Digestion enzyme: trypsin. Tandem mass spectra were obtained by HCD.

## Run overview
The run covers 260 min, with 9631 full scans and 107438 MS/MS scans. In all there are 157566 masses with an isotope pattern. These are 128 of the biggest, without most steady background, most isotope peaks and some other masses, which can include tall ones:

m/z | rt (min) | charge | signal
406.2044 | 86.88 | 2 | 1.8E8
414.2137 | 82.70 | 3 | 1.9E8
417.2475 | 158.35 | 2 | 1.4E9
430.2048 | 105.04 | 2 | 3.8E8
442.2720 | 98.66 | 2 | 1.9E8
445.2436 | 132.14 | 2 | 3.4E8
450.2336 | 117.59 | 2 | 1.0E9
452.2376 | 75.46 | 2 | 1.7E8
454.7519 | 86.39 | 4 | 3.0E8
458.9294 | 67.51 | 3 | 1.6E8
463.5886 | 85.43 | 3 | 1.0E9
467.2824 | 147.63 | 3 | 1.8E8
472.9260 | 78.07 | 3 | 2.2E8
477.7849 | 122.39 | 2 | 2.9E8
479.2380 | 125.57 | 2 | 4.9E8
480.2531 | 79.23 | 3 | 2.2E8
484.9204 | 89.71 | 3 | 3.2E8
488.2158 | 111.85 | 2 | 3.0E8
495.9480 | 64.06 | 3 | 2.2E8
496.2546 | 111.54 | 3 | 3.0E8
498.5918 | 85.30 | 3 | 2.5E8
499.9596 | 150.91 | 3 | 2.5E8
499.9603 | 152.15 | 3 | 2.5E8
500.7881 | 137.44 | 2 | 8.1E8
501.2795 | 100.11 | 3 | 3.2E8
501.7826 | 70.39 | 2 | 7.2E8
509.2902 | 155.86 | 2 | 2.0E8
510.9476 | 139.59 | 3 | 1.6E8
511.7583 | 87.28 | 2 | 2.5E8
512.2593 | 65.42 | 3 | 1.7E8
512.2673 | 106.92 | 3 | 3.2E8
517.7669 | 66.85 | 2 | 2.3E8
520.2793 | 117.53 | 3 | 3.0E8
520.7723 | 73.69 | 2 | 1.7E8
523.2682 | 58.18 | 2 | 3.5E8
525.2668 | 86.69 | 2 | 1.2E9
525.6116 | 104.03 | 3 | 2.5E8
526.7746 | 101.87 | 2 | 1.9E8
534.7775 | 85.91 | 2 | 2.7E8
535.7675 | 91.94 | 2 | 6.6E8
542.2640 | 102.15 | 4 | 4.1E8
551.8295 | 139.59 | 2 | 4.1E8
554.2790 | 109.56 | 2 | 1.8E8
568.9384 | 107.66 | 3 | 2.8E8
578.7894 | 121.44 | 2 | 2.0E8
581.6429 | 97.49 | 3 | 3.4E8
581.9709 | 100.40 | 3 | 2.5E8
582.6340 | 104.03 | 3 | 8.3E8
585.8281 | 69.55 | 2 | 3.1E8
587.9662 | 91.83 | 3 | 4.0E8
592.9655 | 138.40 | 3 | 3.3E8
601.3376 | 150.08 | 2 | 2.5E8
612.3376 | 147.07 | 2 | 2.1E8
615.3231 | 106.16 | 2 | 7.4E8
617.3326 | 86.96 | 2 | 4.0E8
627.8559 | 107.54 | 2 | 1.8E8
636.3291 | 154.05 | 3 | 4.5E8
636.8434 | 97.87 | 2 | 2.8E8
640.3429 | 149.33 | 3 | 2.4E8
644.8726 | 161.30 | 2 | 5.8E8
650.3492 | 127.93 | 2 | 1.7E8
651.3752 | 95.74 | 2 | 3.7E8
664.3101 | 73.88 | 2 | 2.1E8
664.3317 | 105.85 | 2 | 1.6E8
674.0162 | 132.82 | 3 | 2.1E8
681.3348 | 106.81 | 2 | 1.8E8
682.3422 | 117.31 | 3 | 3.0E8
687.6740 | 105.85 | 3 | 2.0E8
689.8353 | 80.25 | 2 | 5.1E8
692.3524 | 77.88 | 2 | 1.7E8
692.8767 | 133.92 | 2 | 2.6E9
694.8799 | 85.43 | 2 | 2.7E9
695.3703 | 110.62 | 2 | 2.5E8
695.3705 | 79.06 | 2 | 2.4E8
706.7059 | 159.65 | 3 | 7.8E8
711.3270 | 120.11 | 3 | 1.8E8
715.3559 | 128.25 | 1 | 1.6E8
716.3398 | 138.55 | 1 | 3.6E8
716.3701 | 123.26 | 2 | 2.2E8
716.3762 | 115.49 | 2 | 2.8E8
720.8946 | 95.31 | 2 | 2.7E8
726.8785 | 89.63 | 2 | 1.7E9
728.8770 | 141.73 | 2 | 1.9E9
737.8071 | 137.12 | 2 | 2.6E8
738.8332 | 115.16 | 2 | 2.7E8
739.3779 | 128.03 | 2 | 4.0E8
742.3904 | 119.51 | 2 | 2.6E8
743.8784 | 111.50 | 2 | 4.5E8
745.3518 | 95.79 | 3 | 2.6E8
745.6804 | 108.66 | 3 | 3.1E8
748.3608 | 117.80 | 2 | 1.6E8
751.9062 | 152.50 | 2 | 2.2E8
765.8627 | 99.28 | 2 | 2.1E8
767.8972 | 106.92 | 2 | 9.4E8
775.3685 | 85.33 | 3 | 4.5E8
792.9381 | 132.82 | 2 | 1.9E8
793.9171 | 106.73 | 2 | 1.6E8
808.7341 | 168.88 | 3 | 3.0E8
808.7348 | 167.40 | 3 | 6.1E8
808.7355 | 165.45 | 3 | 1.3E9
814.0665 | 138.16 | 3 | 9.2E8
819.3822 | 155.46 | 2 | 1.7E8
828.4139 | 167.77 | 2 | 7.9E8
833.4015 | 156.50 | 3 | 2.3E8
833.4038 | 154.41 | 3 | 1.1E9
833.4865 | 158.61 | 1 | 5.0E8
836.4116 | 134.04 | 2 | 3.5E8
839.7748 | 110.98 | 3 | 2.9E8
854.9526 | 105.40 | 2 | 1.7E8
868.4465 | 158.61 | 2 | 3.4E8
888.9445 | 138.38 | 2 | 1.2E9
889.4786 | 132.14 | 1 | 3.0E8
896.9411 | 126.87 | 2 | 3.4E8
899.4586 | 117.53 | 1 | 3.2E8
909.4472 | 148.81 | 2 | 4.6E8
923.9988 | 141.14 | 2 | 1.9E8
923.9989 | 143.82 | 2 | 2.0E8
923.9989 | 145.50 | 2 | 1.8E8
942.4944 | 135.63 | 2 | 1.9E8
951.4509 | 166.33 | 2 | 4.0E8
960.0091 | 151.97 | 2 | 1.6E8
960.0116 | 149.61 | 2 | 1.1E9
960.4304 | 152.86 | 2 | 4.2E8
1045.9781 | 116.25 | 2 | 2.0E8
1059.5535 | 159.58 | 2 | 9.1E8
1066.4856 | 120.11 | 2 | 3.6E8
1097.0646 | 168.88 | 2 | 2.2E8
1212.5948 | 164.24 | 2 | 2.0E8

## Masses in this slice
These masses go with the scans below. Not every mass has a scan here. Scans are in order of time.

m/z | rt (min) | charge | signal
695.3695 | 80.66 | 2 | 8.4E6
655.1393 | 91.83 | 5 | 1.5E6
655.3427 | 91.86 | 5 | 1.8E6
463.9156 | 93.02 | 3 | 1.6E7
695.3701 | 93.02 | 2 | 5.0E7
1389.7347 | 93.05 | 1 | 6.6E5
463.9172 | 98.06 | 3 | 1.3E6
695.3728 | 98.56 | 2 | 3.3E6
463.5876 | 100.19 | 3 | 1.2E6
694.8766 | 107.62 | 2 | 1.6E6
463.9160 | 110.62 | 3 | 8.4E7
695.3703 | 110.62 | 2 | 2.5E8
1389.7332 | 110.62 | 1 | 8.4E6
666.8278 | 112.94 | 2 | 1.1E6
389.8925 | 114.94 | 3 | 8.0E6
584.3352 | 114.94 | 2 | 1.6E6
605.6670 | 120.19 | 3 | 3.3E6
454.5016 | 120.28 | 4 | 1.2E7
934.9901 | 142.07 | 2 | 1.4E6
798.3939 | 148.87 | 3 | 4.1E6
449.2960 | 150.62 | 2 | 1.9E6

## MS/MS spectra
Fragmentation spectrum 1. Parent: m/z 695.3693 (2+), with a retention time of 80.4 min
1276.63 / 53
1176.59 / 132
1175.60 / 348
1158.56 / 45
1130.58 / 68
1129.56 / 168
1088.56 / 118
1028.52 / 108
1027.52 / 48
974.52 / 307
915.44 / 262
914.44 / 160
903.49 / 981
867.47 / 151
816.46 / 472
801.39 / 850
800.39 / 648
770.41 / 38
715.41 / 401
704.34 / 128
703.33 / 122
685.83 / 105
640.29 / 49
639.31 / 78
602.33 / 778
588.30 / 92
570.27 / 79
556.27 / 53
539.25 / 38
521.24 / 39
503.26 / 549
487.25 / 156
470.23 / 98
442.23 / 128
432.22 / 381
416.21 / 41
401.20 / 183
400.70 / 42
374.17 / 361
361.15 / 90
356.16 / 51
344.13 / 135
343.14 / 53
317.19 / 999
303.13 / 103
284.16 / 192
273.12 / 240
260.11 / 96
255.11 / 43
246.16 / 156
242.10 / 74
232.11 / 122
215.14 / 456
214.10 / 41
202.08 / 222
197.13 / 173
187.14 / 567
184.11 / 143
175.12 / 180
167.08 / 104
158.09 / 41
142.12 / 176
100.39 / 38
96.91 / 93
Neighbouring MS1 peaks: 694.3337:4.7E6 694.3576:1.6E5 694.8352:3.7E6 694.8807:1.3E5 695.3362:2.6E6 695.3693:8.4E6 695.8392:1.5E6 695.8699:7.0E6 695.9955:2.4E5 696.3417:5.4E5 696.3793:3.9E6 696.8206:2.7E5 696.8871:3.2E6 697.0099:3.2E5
Peptide candidates: {"ITSNASTIVAN[+0.9840]AAR": "99%"}
Annotation: 317.19: y3; 903.49: y9; 602.33: y6; 187.14: a2; 503.26: y5; 816.46: y8; 215.14: b2; 715.41: y7; 432.22: y4; 374.17: TSNA internal; 1175.60: y12; 974.52: y10; 273.12: SNA internal; 202.08: SN internal; 284.16: b3-H2O; 175.12: y1; 197.13: b2-H2O; 246.16: y2; 487.25: b5; 1088.56: y11; 303.13: TSN internal; 470.23: b5-NH3; 588.30: y12++; 556.27: b6-H2O; 255.11: SNA-H2O internal; 416.21: b4; 158.09: y1-NH3; 770.41: b8-H2O

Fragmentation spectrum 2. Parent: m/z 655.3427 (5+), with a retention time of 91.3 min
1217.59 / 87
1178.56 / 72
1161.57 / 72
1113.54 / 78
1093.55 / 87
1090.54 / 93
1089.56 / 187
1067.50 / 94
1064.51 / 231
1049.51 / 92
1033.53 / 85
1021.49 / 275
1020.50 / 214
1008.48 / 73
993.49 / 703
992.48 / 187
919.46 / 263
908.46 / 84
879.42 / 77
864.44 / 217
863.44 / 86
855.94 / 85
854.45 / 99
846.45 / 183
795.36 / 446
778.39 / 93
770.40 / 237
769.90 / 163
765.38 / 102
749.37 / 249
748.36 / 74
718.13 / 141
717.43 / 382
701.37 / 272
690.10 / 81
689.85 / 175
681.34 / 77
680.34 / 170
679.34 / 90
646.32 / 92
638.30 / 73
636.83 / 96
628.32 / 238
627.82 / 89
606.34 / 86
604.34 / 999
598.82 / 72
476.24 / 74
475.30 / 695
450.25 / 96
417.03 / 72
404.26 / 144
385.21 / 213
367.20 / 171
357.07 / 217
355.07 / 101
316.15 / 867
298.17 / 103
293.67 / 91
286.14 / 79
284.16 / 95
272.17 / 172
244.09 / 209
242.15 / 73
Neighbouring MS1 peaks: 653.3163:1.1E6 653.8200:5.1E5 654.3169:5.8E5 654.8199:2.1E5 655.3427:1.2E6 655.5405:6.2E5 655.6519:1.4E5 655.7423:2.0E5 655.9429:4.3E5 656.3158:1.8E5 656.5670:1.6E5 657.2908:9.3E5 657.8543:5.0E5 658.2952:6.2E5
Peptide candidates: {"VTTTIGYGSPNKANTAGVHGAALGGEEIEATRK selected as M+2": "85%"}
Annotation: 604.34: y5; 475.30: y4; 717.43: y6; 701.37: y14++; 628.32: y12-H2O++; 770.40: y15++ isotope; 385.21: b4-H2O; 244.09: GGE internal; 1089.56: y10; 769.90: y15++; 404.26: y3; 765.38: y23+++; 636.83: b13-H2O++; 284.16: b3-H2O; 293.67: y5-H2O++; 242.15: ALG internal

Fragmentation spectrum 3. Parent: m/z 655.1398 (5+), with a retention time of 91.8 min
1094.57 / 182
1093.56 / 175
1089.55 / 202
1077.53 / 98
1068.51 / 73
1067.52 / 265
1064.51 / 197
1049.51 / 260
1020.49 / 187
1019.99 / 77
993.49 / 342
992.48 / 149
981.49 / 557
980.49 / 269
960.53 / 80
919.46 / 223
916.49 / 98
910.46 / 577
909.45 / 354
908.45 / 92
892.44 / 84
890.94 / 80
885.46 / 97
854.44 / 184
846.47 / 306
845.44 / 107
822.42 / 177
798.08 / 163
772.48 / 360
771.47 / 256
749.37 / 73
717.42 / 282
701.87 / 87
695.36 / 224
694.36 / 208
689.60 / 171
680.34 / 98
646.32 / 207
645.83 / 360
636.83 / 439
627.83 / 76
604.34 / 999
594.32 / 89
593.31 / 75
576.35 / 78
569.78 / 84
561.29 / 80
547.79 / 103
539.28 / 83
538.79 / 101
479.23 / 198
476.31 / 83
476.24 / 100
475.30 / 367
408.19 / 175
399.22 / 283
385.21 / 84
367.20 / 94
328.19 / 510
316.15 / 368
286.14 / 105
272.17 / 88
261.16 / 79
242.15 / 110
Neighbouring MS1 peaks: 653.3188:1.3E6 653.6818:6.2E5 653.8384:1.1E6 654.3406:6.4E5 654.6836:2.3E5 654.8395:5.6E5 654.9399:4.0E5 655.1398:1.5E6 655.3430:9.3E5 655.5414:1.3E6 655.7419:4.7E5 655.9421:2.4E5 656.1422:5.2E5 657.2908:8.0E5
Peptide candidates: {"VTTTIGYGSPNKANTAGVHGAALGGEEIEATRK selected as M+1": "45%", "VTTTIGYGSPN[+0.9840]KANTAGVHGAALGGEEIEATRK": "5%"}
Annotation under the best match: 604.34: y5; 636.83: b13-H2O++; 475.30: y4; 645.83: b13++; 846.47: y7; 717.42: y6; 1089.55: y10; 242.15: ALG internal; 385.21: b4-H2O; 593.31: y11-NH3++

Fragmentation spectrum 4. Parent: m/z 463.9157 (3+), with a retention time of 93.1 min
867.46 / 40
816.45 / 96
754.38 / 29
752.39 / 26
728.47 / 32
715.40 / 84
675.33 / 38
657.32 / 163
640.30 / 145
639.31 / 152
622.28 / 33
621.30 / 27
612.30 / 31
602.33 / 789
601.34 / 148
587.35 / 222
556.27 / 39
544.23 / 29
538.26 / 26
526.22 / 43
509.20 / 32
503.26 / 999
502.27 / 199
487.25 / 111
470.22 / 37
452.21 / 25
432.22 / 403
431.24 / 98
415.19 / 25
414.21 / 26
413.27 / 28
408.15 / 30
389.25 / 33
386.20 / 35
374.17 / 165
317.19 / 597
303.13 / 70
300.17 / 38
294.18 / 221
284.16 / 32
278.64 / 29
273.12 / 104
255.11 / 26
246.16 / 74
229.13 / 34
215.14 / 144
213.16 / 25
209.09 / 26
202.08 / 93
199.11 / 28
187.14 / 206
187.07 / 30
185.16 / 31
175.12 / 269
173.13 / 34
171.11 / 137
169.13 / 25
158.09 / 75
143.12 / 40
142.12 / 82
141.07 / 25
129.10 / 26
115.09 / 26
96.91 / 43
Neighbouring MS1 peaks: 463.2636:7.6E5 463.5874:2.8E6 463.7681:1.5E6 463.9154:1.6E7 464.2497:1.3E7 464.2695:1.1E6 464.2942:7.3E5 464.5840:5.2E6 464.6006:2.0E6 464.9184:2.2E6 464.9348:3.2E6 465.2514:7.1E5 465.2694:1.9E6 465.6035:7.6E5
The same neutral mass as scan 1, in a different charge state, but 13 min later. Recurring here: scan 1's y1, y2, y3, y4, y5, y6, y7 and y8.
Peptide candidates: {"ITSNASTIVAN[+0.9840]AAR": "99%"}
Annotation: 503.26: y5; 602.33: y6; 317.19: y3; 432.22: y4; 175.12: y1; 187.14: a2; 374.17: TSNA internal; 657.32: b7-H2O; 215.14: b2; 171.11: VA internal; 487.25: b5; 273.12: SNA internal; 816.45: y8; 202.08: SN internal; 715.40: y7; 158.09: y1-NH3; 246.16: y2; 303.13: TSN internal; 143.12: VA-CO internal; 556.27: b6-H2O; 675.33: b7; 300.17: y3-NH3; 470.22: b5-NH3; 229.13: y2-NH3; 284.16: b3-H2O; 185.16: IV-CO internal; 187.07: AN[+0.9840] internal; 255.11: SNA-H2O internal; 414.21: y4-H2O; 213.16: IV internal; 415.19: y4-NH3

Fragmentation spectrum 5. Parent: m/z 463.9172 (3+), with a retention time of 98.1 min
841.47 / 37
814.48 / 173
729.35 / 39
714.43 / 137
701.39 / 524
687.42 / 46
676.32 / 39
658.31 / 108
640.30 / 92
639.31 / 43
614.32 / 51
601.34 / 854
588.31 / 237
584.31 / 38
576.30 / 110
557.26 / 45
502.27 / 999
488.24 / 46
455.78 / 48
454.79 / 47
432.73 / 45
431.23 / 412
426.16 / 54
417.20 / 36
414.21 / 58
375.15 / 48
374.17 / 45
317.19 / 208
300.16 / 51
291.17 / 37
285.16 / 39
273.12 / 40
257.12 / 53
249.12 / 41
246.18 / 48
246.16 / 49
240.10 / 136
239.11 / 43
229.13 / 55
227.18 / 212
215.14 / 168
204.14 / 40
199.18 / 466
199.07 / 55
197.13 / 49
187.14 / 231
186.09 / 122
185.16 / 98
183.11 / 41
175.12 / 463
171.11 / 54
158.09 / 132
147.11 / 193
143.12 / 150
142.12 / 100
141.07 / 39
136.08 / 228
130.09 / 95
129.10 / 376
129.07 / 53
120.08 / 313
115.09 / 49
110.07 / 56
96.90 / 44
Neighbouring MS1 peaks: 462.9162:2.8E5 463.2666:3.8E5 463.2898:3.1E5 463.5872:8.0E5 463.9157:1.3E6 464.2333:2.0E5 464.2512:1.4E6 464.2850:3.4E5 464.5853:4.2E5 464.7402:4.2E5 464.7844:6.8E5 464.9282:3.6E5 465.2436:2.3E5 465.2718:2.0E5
The same precursor as scan 4, but 5 min later. A modification may sit on another residue here, which would move the fragments between the two sites. The peaks in common include that scan's b2, y1, y2 and y3.
Peptide candidates: {"ITSN[+0.9840]ASTIVANAAR": "98%"}
Annotation: 502.27: y5; 601.34: y6; 175.12: y1; 431.23: y4; 187.14: a2; 317.19: y3; 215.14: b2; 143.12: VA-CO internal; 714.43: y7; 158.09: y1-NH3; 186.09: AN internal; 658.31: b7-H2O; 414.21: y4-NH3; 229.13: y2-NH3; 171.11: VA internal; 257.12: ANA internal; 300.16: y3-NH3; 246.16: y2; 197.13: b2-H2O; 375.15: TSN[+0.9840]A internal; 557.26: b6-H2O; 285.16: VAN internal; 676.32: b7; 584.31: y6-NH3; 417.20: b4

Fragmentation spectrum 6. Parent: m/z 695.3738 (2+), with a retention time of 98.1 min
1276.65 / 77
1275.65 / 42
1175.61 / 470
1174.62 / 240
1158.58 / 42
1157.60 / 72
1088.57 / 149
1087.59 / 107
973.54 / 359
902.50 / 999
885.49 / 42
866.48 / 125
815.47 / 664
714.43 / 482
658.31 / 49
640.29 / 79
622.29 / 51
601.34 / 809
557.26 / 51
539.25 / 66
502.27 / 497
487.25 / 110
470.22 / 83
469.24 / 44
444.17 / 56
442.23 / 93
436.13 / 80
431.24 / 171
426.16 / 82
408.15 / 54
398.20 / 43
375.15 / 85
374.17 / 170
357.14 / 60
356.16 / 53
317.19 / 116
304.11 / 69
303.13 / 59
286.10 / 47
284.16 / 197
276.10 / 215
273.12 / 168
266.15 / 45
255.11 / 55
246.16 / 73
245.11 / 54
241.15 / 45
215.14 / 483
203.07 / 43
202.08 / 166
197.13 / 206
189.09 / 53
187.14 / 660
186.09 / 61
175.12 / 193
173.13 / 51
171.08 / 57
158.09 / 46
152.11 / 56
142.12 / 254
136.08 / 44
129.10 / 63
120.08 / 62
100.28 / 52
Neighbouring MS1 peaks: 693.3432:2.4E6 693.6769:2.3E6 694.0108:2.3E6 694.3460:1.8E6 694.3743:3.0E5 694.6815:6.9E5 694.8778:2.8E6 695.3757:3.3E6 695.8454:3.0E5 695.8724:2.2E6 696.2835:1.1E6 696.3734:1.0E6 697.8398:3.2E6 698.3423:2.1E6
Peptide candidates: {"ITSNASTIVANAAR selected as M+1": "70%", "ITSN[+0.9840]ASTIVANAAR": "20%"}
Annotation under the best match: 902.50: y9; 601.34: y6; 815.47: y8; 187.14: a2; 502.27: y5; 215.14: b2; 714.43: y7; 973.54: y10; 1174.62: y12; 197.13: b2-H2O; 284.16: b3-H2O; 175.12: y1; 431.24: y4; 374.17: TSNA internal; 273.12: SNA internal; 202.08: SN internal; 317.19: y3; 487.25: b5; 1087.59: y11; 470.22: b5-NH3; 246.16: y2; 1157.60: y12-NH3; 186.09: NA internal; 303.13: TSN internal; 171.08: TS-H2O internal; 255.11: SNA-H2O internal; 189.09: TS internal; 557.26: b6-NH3; 658.31: b7-NH3; 158.09: y1-NH3; 469.24: b5-H2O; 398.20: b4-H2O

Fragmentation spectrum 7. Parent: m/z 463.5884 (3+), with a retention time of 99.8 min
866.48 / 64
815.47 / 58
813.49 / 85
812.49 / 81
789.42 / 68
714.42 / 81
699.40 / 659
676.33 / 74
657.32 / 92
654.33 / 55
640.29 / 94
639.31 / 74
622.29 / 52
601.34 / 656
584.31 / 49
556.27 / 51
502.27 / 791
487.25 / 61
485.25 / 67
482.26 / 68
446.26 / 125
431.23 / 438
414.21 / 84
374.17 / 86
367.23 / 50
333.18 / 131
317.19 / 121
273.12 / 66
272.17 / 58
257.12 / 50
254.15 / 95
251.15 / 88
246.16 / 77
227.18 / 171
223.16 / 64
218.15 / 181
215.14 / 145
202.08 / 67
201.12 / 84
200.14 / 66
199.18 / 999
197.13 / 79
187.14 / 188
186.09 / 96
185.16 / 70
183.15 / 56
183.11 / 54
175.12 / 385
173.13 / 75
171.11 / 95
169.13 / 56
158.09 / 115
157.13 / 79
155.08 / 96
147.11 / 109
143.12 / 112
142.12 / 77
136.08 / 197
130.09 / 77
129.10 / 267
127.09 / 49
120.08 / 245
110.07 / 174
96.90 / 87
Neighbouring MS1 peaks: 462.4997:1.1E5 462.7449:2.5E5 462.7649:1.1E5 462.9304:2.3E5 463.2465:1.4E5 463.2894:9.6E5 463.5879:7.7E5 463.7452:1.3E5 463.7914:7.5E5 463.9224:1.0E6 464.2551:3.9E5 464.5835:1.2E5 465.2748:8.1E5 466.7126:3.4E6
Compared with scan 1, this peptide measures about 0.98 Da lighter. Recurring here: that scan's b2, b5, y1, y2 and y3. Shifted by that mass: scan 1's y4 to 431.23, y5 to 502.27, y6 to 601.34, y7 to 714.42, y8 to 815.47.
Peptide candidates: {"ITSNASTIVANAAR": "99%"}
Annotation: 502.27: y5; 601.34: y6; 431.23: y4; 175.12: y1; 187.14: a2; 215.14: b2; 317.19: y3; 158.09: y1-NH3; 657.32: b7-H2O; 374.17: TSNA internal; 414.21: y4-NH3; 714.42: y7; 197.13: b2-H2O; 246.16: y2; 485.25: y5-NH3; 273.12: SNA internal; 487.25: b5; 815.47: y8; 556.27: b6-H2O; 257.12: ANA internal

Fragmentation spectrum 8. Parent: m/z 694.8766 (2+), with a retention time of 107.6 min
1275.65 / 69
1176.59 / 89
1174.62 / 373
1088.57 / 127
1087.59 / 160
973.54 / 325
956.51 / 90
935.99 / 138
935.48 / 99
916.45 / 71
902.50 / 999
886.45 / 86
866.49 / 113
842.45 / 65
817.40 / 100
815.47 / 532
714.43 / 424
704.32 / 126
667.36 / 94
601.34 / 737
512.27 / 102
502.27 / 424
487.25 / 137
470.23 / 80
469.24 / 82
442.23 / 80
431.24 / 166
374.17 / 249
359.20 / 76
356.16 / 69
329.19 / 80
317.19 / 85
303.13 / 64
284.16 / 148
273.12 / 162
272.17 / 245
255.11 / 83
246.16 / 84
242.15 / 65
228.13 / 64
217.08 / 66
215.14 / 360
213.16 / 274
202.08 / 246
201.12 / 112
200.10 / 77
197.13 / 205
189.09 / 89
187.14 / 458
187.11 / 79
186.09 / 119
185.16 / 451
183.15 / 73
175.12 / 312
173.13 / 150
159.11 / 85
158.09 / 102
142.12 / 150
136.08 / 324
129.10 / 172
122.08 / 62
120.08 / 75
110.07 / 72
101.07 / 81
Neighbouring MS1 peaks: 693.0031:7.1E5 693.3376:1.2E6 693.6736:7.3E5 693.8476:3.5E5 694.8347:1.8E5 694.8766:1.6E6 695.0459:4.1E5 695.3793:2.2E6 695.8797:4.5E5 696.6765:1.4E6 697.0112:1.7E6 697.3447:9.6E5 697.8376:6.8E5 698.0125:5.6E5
Same neutral mass as scan 7, at another charge, but 8 min later. Shared peaks include scan 7's y1, y2, y3, y4, y5, y6, y7 and y8.
Peptide candidates: {"ITSNASTIVANAAR": "99%"}
Annotation: 902.50: y9; 601.34: y6; 815.47: y8; 187.14: a2; 185.16: IV-CO internal; 714.43: y7; 502.27: y5; 1174.62: y12; 215.14: b2; 973.54: y10; 175.12: y1; 213.16: IV internal; 374.17: TSNA internal; 202.08: SN internal; 197.13: b2-H2O; 431.24: y4; 273.12: SNA internal; 1087.59: y11; 284.16: b3-H2O; 487.25: b5; 186.09: NA internal; 158.09: y1-NH3; 956.51: y10-NH3; 189.09: TS internal; 317.19: y3; 246.16: y2; 255.11: SNA-H2O internal; 469.24: b5-H2O; 470.23: b5-NH3; 1275.65: y13; 303.13: TSN internal

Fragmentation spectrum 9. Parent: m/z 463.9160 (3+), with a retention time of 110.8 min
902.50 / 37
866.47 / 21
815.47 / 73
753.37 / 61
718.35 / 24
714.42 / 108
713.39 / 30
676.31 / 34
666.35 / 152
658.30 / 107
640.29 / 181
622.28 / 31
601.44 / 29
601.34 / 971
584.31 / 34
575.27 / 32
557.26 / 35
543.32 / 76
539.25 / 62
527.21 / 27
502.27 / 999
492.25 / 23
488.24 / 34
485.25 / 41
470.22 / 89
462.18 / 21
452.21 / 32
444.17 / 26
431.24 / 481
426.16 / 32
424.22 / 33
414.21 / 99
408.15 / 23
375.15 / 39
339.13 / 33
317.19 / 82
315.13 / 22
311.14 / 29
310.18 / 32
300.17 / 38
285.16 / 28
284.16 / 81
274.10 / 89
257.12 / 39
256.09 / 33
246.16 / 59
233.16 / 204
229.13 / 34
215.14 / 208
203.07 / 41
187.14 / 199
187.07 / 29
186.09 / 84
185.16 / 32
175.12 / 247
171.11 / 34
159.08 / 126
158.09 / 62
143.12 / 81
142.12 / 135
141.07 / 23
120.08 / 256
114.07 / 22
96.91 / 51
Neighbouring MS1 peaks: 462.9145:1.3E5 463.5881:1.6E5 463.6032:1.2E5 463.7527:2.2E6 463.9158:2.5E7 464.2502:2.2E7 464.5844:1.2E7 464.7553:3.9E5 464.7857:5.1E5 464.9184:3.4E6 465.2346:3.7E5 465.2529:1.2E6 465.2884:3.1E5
Same precursor as scan 4, but 18 min later. A modification may sit on another residue here, which would move the fragments between the two sites. Recurring here: scan 4's b2, y1, y2 and y3.
Peptide candidates: {"ITSN[+0.9840]ASTIVANAAR": "98%"}
Annotation: 502.27: y5; 601.34: y6; 431.24: y4; 175.12: y1; 215.14: b2; 187.14: a2; 159.08: AS internal; 714.42: y7; 658.30: b7-H2O; 414.21: y4-NH3; 470.22: b5-H2O; 274.10: SN[+0.9840]A internal; 186.09: AN internal; 317.19: y3; 284.16: b3-H2O; 143.12: VA-CO internal; 815.47: y8; 158.09: y1-NH3; 246.16: y2; 485.25: y5-NH3; 203.07: SN[+0.9840] internal; 257.12: ANA internal; 375.15: TSN[+0.9840]A internal; 300.17: y3-NH3; 902.50: y9; 557.26: b6-H2O; 171.11: VA internal; 229.13: y2-NH3; 488.24: b5; 584.31: y6-NH3; 676.31: b7; 256.09: SN[+0.9840]A-H2O internal; 575.27: b6; 187.07: N[+0.9840]A internal; 141.07: AS-H2O internal

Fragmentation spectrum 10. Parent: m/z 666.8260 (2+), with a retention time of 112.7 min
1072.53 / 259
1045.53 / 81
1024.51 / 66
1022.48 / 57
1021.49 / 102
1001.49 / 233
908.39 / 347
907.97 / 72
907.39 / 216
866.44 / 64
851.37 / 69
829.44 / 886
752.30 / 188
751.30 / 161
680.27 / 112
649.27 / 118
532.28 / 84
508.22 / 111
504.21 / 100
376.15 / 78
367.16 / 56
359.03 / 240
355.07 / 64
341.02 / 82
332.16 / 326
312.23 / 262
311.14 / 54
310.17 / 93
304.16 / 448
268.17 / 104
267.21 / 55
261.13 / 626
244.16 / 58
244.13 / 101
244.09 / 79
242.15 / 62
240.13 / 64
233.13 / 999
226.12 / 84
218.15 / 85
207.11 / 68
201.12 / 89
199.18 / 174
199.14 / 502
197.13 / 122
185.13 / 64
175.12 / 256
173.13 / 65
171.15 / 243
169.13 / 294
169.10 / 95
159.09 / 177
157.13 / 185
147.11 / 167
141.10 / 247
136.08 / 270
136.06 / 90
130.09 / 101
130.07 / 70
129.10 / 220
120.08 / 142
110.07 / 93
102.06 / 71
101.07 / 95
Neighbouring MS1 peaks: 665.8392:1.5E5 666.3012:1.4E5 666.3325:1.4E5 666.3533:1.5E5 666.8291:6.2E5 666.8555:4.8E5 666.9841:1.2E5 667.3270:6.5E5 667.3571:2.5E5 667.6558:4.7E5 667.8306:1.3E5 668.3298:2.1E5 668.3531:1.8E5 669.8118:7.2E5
Peptide candidates: {"M[+15.9949]LAGDPSILDER": "99%"}
Annotation: 233.13: a2; 829.44: y7; 261.13: b2; 304.16: y2; 332.16: b3; 1072.53: y10; 175.12: y1; 1001.49: y9; 197.13: b2-CH4SO; 268.17: b3-CH4SO; 504.21: b5; 532.28: y4; 244.09: AGD internal; 102.06: imm. E; 242.15: LAG internal

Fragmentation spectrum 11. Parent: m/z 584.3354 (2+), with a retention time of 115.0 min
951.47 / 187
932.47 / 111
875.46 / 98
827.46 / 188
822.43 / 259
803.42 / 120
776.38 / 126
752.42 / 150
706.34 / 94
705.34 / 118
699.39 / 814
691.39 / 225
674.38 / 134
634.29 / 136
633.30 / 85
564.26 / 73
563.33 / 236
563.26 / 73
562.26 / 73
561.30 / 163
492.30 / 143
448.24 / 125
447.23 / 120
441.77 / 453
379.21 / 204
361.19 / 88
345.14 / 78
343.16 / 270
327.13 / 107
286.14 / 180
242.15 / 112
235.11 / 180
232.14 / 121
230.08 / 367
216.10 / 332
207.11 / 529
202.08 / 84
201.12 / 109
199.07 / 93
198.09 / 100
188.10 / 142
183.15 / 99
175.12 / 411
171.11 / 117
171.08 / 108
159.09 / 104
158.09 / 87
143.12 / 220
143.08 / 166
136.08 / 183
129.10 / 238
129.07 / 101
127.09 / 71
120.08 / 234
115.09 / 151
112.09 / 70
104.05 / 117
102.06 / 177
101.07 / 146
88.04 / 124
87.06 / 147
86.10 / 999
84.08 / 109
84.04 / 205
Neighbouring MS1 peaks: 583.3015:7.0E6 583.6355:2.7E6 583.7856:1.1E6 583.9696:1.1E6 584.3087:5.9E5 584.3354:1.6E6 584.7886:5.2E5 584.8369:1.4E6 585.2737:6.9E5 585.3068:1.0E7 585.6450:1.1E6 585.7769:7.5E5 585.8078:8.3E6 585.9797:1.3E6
Peptide candidates: {"GIDLPRPFPR": "85%"}
Annotation: 86.10: imm. L/I; 441.77: y7++; 175.12: y1; 120.08: imm. F; 143.12: a2; 286.14: b3; 752.42: y6-NH3; 88.04: imm. D; 171.11: b2; 158.09: y1-NH3; 112.09: imm. R-NH3

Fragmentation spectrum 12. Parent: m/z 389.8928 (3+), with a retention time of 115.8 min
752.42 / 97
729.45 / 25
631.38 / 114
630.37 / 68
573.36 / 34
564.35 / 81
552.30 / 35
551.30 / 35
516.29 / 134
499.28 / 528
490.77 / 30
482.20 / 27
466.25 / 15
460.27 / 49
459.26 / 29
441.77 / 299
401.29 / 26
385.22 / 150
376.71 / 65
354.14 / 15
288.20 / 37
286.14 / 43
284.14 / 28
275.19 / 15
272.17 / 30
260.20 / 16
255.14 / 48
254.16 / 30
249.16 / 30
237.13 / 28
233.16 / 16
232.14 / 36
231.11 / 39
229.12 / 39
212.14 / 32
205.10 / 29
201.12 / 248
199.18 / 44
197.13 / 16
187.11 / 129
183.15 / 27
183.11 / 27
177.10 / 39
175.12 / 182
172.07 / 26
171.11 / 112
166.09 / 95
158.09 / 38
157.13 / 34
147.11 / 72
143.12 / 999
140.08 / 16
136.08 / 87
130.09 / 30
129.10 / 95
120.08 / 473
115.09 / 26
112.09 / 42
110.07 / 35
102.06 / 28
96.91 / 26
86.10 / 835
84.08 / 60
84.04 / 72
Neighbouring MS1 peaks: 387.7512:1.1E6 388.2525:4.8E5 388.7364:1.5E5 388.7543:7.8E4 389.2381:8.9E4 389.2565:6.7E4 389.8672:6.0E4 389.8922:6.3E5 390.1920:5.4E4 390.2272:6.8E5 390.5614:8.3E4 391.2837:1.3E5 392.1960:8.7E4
Same neutral mass as scan 11, in a different charge state. Shared peaks include scan 11's b2, b3, y1 and y7++.
Peptide candidates: {"GIDLPRPFPR": "99%"}
Annotation: 143.12: a2; 86.10: imm. L/I; 499.28: y8++; 120.08: imm. F; 441.77: y7++; 201.12: ID-CO internal; 175.12: y1; 385.22: y6++; 516.29: y4; 171.11: b2; 752.42: y6-NH3; 376.71: y6-NH3++; 255.14: y2-NH3; 286.14: b3; 112.09: imm. R-NH3; 229.12: ID internal; 158.09: y1-NH3; 490.77: y8-NH3++; 254.16: y2-H2O; 272.17: y2

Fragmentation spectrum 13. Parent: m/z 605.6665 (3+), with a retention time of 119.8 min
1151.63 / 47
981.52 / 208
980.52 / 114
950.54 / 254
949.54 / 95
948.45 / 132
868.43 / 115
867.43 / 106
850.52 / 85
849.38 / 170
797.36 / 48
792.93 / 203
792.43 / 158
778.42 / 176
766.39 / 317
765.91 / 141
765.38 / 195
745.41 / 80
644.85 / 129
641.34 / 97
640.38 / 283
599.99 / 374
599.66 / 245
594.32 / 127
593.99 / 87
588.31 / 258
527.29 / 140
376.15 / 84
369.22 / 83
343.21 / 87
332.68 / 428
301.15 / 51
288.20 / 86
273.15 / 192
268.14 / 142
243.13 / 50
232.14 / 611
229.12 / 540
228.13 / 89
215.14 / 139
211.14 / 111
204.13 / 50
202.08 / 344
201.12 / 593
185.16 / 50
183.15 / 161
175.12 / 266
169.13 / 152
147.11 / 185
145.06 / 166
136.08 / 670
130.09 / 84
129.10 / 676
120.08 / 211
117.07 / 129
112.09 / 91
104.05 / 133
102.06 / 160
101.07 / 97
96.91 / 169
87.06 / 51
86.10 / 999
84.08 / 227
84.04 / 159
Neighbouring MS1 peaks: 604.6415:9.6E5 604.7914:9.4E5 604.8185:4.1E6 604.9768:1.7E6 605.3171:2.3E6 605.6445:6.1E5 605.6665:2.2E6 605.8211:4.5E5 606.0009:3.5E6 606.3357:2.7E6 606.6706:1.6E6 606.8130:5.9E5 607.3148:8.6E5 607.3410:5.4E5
Peptide candidates: {"QRLELPIVSDRFEGR": "99%"}
Annotation: 86.10: imm. L/I; 232.14: y2; 332.68: y5++; 599.99: parent-NH3+++; 640.38: b5; 175.12: y1; 588.31: y10++; 599.66: parent-H2O+++; 120.08: imm. F; 792.93: b13++ isotope; 849.38: y7-NH3; 102.06: imm. E; 84.04: imm. E-H2O; 792.43: b13++; 268.14: b2-NH3; 765.91: y13++; 527.29: b4; 948.45: y8-NH3; 644.85: y11++; 101.07: a1; 112.09: imm. R-NH3; 850.52: b7; 369.22: b6++; 1151.63: b10

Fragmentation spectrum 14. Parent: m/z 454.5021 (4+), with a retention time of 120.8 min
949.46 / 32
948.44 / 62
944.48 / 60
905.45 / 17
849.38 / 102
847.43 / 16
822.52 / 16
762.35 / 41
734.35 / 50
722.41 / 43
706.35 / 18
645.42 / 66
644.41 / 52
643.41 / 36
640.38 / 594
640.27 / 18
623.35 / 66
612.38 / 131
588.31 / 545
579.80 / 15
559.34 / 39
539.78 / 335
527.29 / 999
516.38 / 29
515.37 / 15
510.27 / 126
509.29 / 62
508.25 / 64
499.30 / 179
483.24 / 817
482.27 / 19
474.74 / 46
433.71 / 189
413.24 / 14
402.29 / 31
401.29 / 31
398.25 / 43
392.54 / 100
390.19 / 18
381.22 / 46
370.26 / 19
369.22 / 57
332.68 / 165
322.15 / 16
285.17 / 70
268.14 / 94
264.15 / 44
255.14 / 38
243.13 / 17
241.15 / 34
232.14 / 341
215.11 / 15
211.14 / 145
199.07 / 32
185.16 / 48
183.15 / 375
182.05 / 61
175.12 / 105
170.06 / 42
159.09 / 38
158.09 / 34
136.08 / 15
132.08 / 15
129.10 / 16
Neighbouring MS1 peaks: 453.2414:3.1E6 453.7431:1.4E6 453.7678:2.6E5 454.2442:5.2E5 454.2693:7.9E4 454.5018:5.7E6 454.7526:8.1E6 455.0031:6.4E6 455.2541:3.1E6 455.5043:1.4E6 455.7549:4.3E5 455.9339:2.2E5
Same neutral mass as scan 13, in a different charge state. The peaks in common include scan 13's b4, b5, b6++, y1, y2, y5++ and y10++.
Peptide candidates: {"QRLELPIVSDRFEGR": "99%"}
Annotation: 527.29: b4; 483.24: y8++; 640.38: b5; 588.31: y10++; 183.15: LP-CO internal; 232.14: y2; 539.78: y9++; 433.71: y7++; 499.30: a4; 332.68: y5++; 211.14: LP internal; 612.38: a5; 510.27: b4-NH3; 175.12: y1; 849.38: y7-NH3; 392.54: y10+++; 268.14: b2-NH3; 285.17: b2; 623.35: b5-NH3; 508.25: y4; 509.29: b4-H2O; 369.22: b6++; 381.22: b3-NH3; 264.15: b4++; 398.25: b3; 762.35: y6-NH3; 255.14: b4-H2O++; 158.09: y1-NH3; 370.26: a3; 390.19: y6++; 243.13: LE internal; 215.11: y2-NH3; 579.80: y10-NH3++

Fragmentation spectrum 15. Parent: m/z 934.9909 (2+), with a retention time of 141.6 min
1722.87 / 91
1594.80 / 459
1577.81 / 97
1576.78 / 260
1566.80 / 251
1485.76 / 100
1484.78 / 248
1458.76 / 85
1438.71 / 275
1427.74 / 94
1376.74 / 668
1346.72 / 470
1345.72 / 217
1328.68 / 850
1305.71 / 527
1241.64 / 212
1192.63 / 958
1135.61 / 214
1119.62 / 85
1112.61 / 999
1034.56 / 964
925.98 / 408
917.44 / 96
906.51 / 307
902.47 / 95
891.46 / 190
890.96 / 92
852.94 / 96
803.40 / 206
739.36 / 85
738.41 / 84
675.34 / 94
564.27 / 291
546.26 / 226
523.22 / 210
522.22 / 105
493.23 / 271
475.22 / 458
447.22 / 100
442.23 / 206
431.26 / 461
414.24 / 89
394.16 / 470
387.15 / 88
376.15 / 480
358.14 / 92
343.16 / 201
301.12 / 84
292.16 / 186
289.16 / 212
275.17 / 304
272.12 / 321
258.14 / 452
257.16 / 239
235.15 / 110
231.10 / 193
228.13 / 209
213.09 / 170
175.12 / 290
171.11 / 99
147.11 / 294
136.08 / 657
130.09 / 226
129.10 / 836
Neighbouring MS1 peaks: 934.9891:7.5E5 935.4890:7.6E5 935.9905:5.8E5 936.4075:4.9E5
Peptide candidates: {"VDGLGVSEPLVQTVGENR": "99%"}
Annotation: 1112.61: y10; 1328.68: y12; 1376.74: b14-H2O; 475.22: y4; 258.14: TVG internal; 925.98: parent-H2O++; 272.12: b3; 175.12: y1; 1484.78: y14; 1241.64: y11; 289.16: y2; 228.13: GLG internal; 803.40: y7; 442.23: b5; 343.16: DGLG internal; 902.47: y8; 675.34: y6; 1427.74: y13; 739.36: b8-H2O

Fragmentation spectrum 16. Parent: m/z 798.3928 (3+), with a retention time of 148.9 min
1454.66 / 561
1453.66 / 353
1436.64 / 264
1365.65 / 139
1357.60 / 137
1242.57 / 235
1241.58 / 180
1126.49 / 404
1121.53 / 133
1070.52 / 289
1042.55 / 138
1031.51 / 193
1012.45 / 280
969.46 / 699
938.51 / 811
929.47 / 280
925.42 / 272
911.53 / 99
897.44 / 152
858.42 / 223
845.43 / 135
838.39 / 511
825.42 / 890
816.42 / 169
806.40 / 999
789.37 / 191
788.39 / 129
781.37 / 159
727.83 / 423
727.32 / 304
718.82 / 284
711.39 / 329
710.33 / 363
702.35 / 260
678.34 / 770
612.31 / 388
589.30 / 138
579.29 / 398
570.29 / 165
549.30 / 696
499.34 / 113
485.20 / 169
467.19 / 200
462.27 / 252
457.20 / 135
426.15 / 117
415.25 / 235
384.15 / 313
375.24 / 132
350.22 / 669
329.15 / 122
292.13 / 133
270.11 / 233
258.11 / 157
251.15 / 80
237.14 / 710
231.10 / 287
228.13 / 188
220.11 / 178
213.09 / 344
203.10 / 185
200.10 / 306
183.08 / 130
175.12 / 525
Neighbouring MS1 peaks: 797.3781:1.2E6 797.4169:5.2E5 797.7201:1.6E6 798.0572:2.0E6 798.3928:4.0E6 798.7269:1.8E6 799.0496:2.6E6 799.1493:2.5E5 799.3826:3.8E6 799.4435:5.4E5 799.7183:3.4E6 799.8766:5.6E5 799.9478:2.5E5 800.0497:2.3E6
Peptide candidates: {"VHLFDVNLPDGNTYQESSTVR selected as M+2": "98%"}
Annotation: 806.40: y7; 825.42: b7; 938.51: b8; 678.34: y6; 237.14: b2; 969.46: y8; 549.30: y5; 350.22: b3; 1454.66: y13 isotope; 175.12: y1; 612.31: b5; 1453.66: y13; 213.09: PD internal; 711.39: b6; 384.15: PDGN internal; 1070.52: y9; 718.82: y13-NH3++; 1436.64: y13-NH3; 462.27: y4; 1242.57: y11 isotope; 270.11: PDG internal; 789.37: y7-NH3; 228.13: NL internal; 1241.58: y11; 485.20: PDGNT internal; 258.11: QE internal; 292.13: YQ internal; 375.24: y3; 788.39: y7-H2O; 329.15: DVN internal; 251.15: HL internal

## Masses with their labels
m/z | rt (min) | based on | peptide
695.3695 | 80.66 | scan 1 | ITSNASTIVAN[+0.9840]AAR
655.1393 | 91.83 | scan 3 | VTTTIGYGSPNKANTAGVHGAALGGEEIEATRK selected as M+1 (only a guess)
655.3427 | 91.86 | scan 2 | VTTTIGYGSPNKANTAGVHGAALGGEEIEATRK selected as M+2
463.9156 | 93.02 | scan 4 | ITSNASTIVAN[+0.9840]AAR
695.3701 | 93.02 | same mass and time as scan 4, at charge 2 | ITSNASTIVAN[+0.9840]AAR
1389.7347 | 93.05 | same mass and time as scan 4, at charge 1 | ITSNASTIVAN[+0.9840]AAR
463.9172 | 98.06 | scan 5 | ITSN[+0.9840]ASTIVANAAR
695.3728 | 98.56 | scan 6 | ITSNASTIVANAAR selected as M+1 (uncertain)
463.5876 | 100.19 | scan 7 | ITSNASTIVANAAR
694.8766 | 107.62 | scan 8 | ITSNASTIVANAAR
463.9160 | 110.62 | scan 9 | ITSN[+0.9840]ASTIVANAAR
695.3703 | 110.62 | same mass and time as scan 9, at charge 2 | ITSN[+0.9840]ASTIVANAAR
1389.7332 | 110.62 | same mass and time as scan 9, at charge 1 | ITSN[+0.9840]ASTIVANAAR
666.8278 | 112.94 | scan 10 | M[+15.9949]LAGDPSILDER
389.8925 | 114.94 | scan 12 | GIDLPRPFPR
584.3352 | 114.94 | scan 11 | GIDLPRPFPR
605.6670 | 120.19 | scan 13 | QRLELPIVSDRFEGR
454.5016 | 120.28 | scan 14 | QRLELPIVSDRFEGR
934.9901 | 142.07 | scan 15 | VDGLGVSEPLVQTVGENR
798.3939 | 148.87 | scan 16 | VHLFDVNLPDGNTYQESSTVR selected as M+2
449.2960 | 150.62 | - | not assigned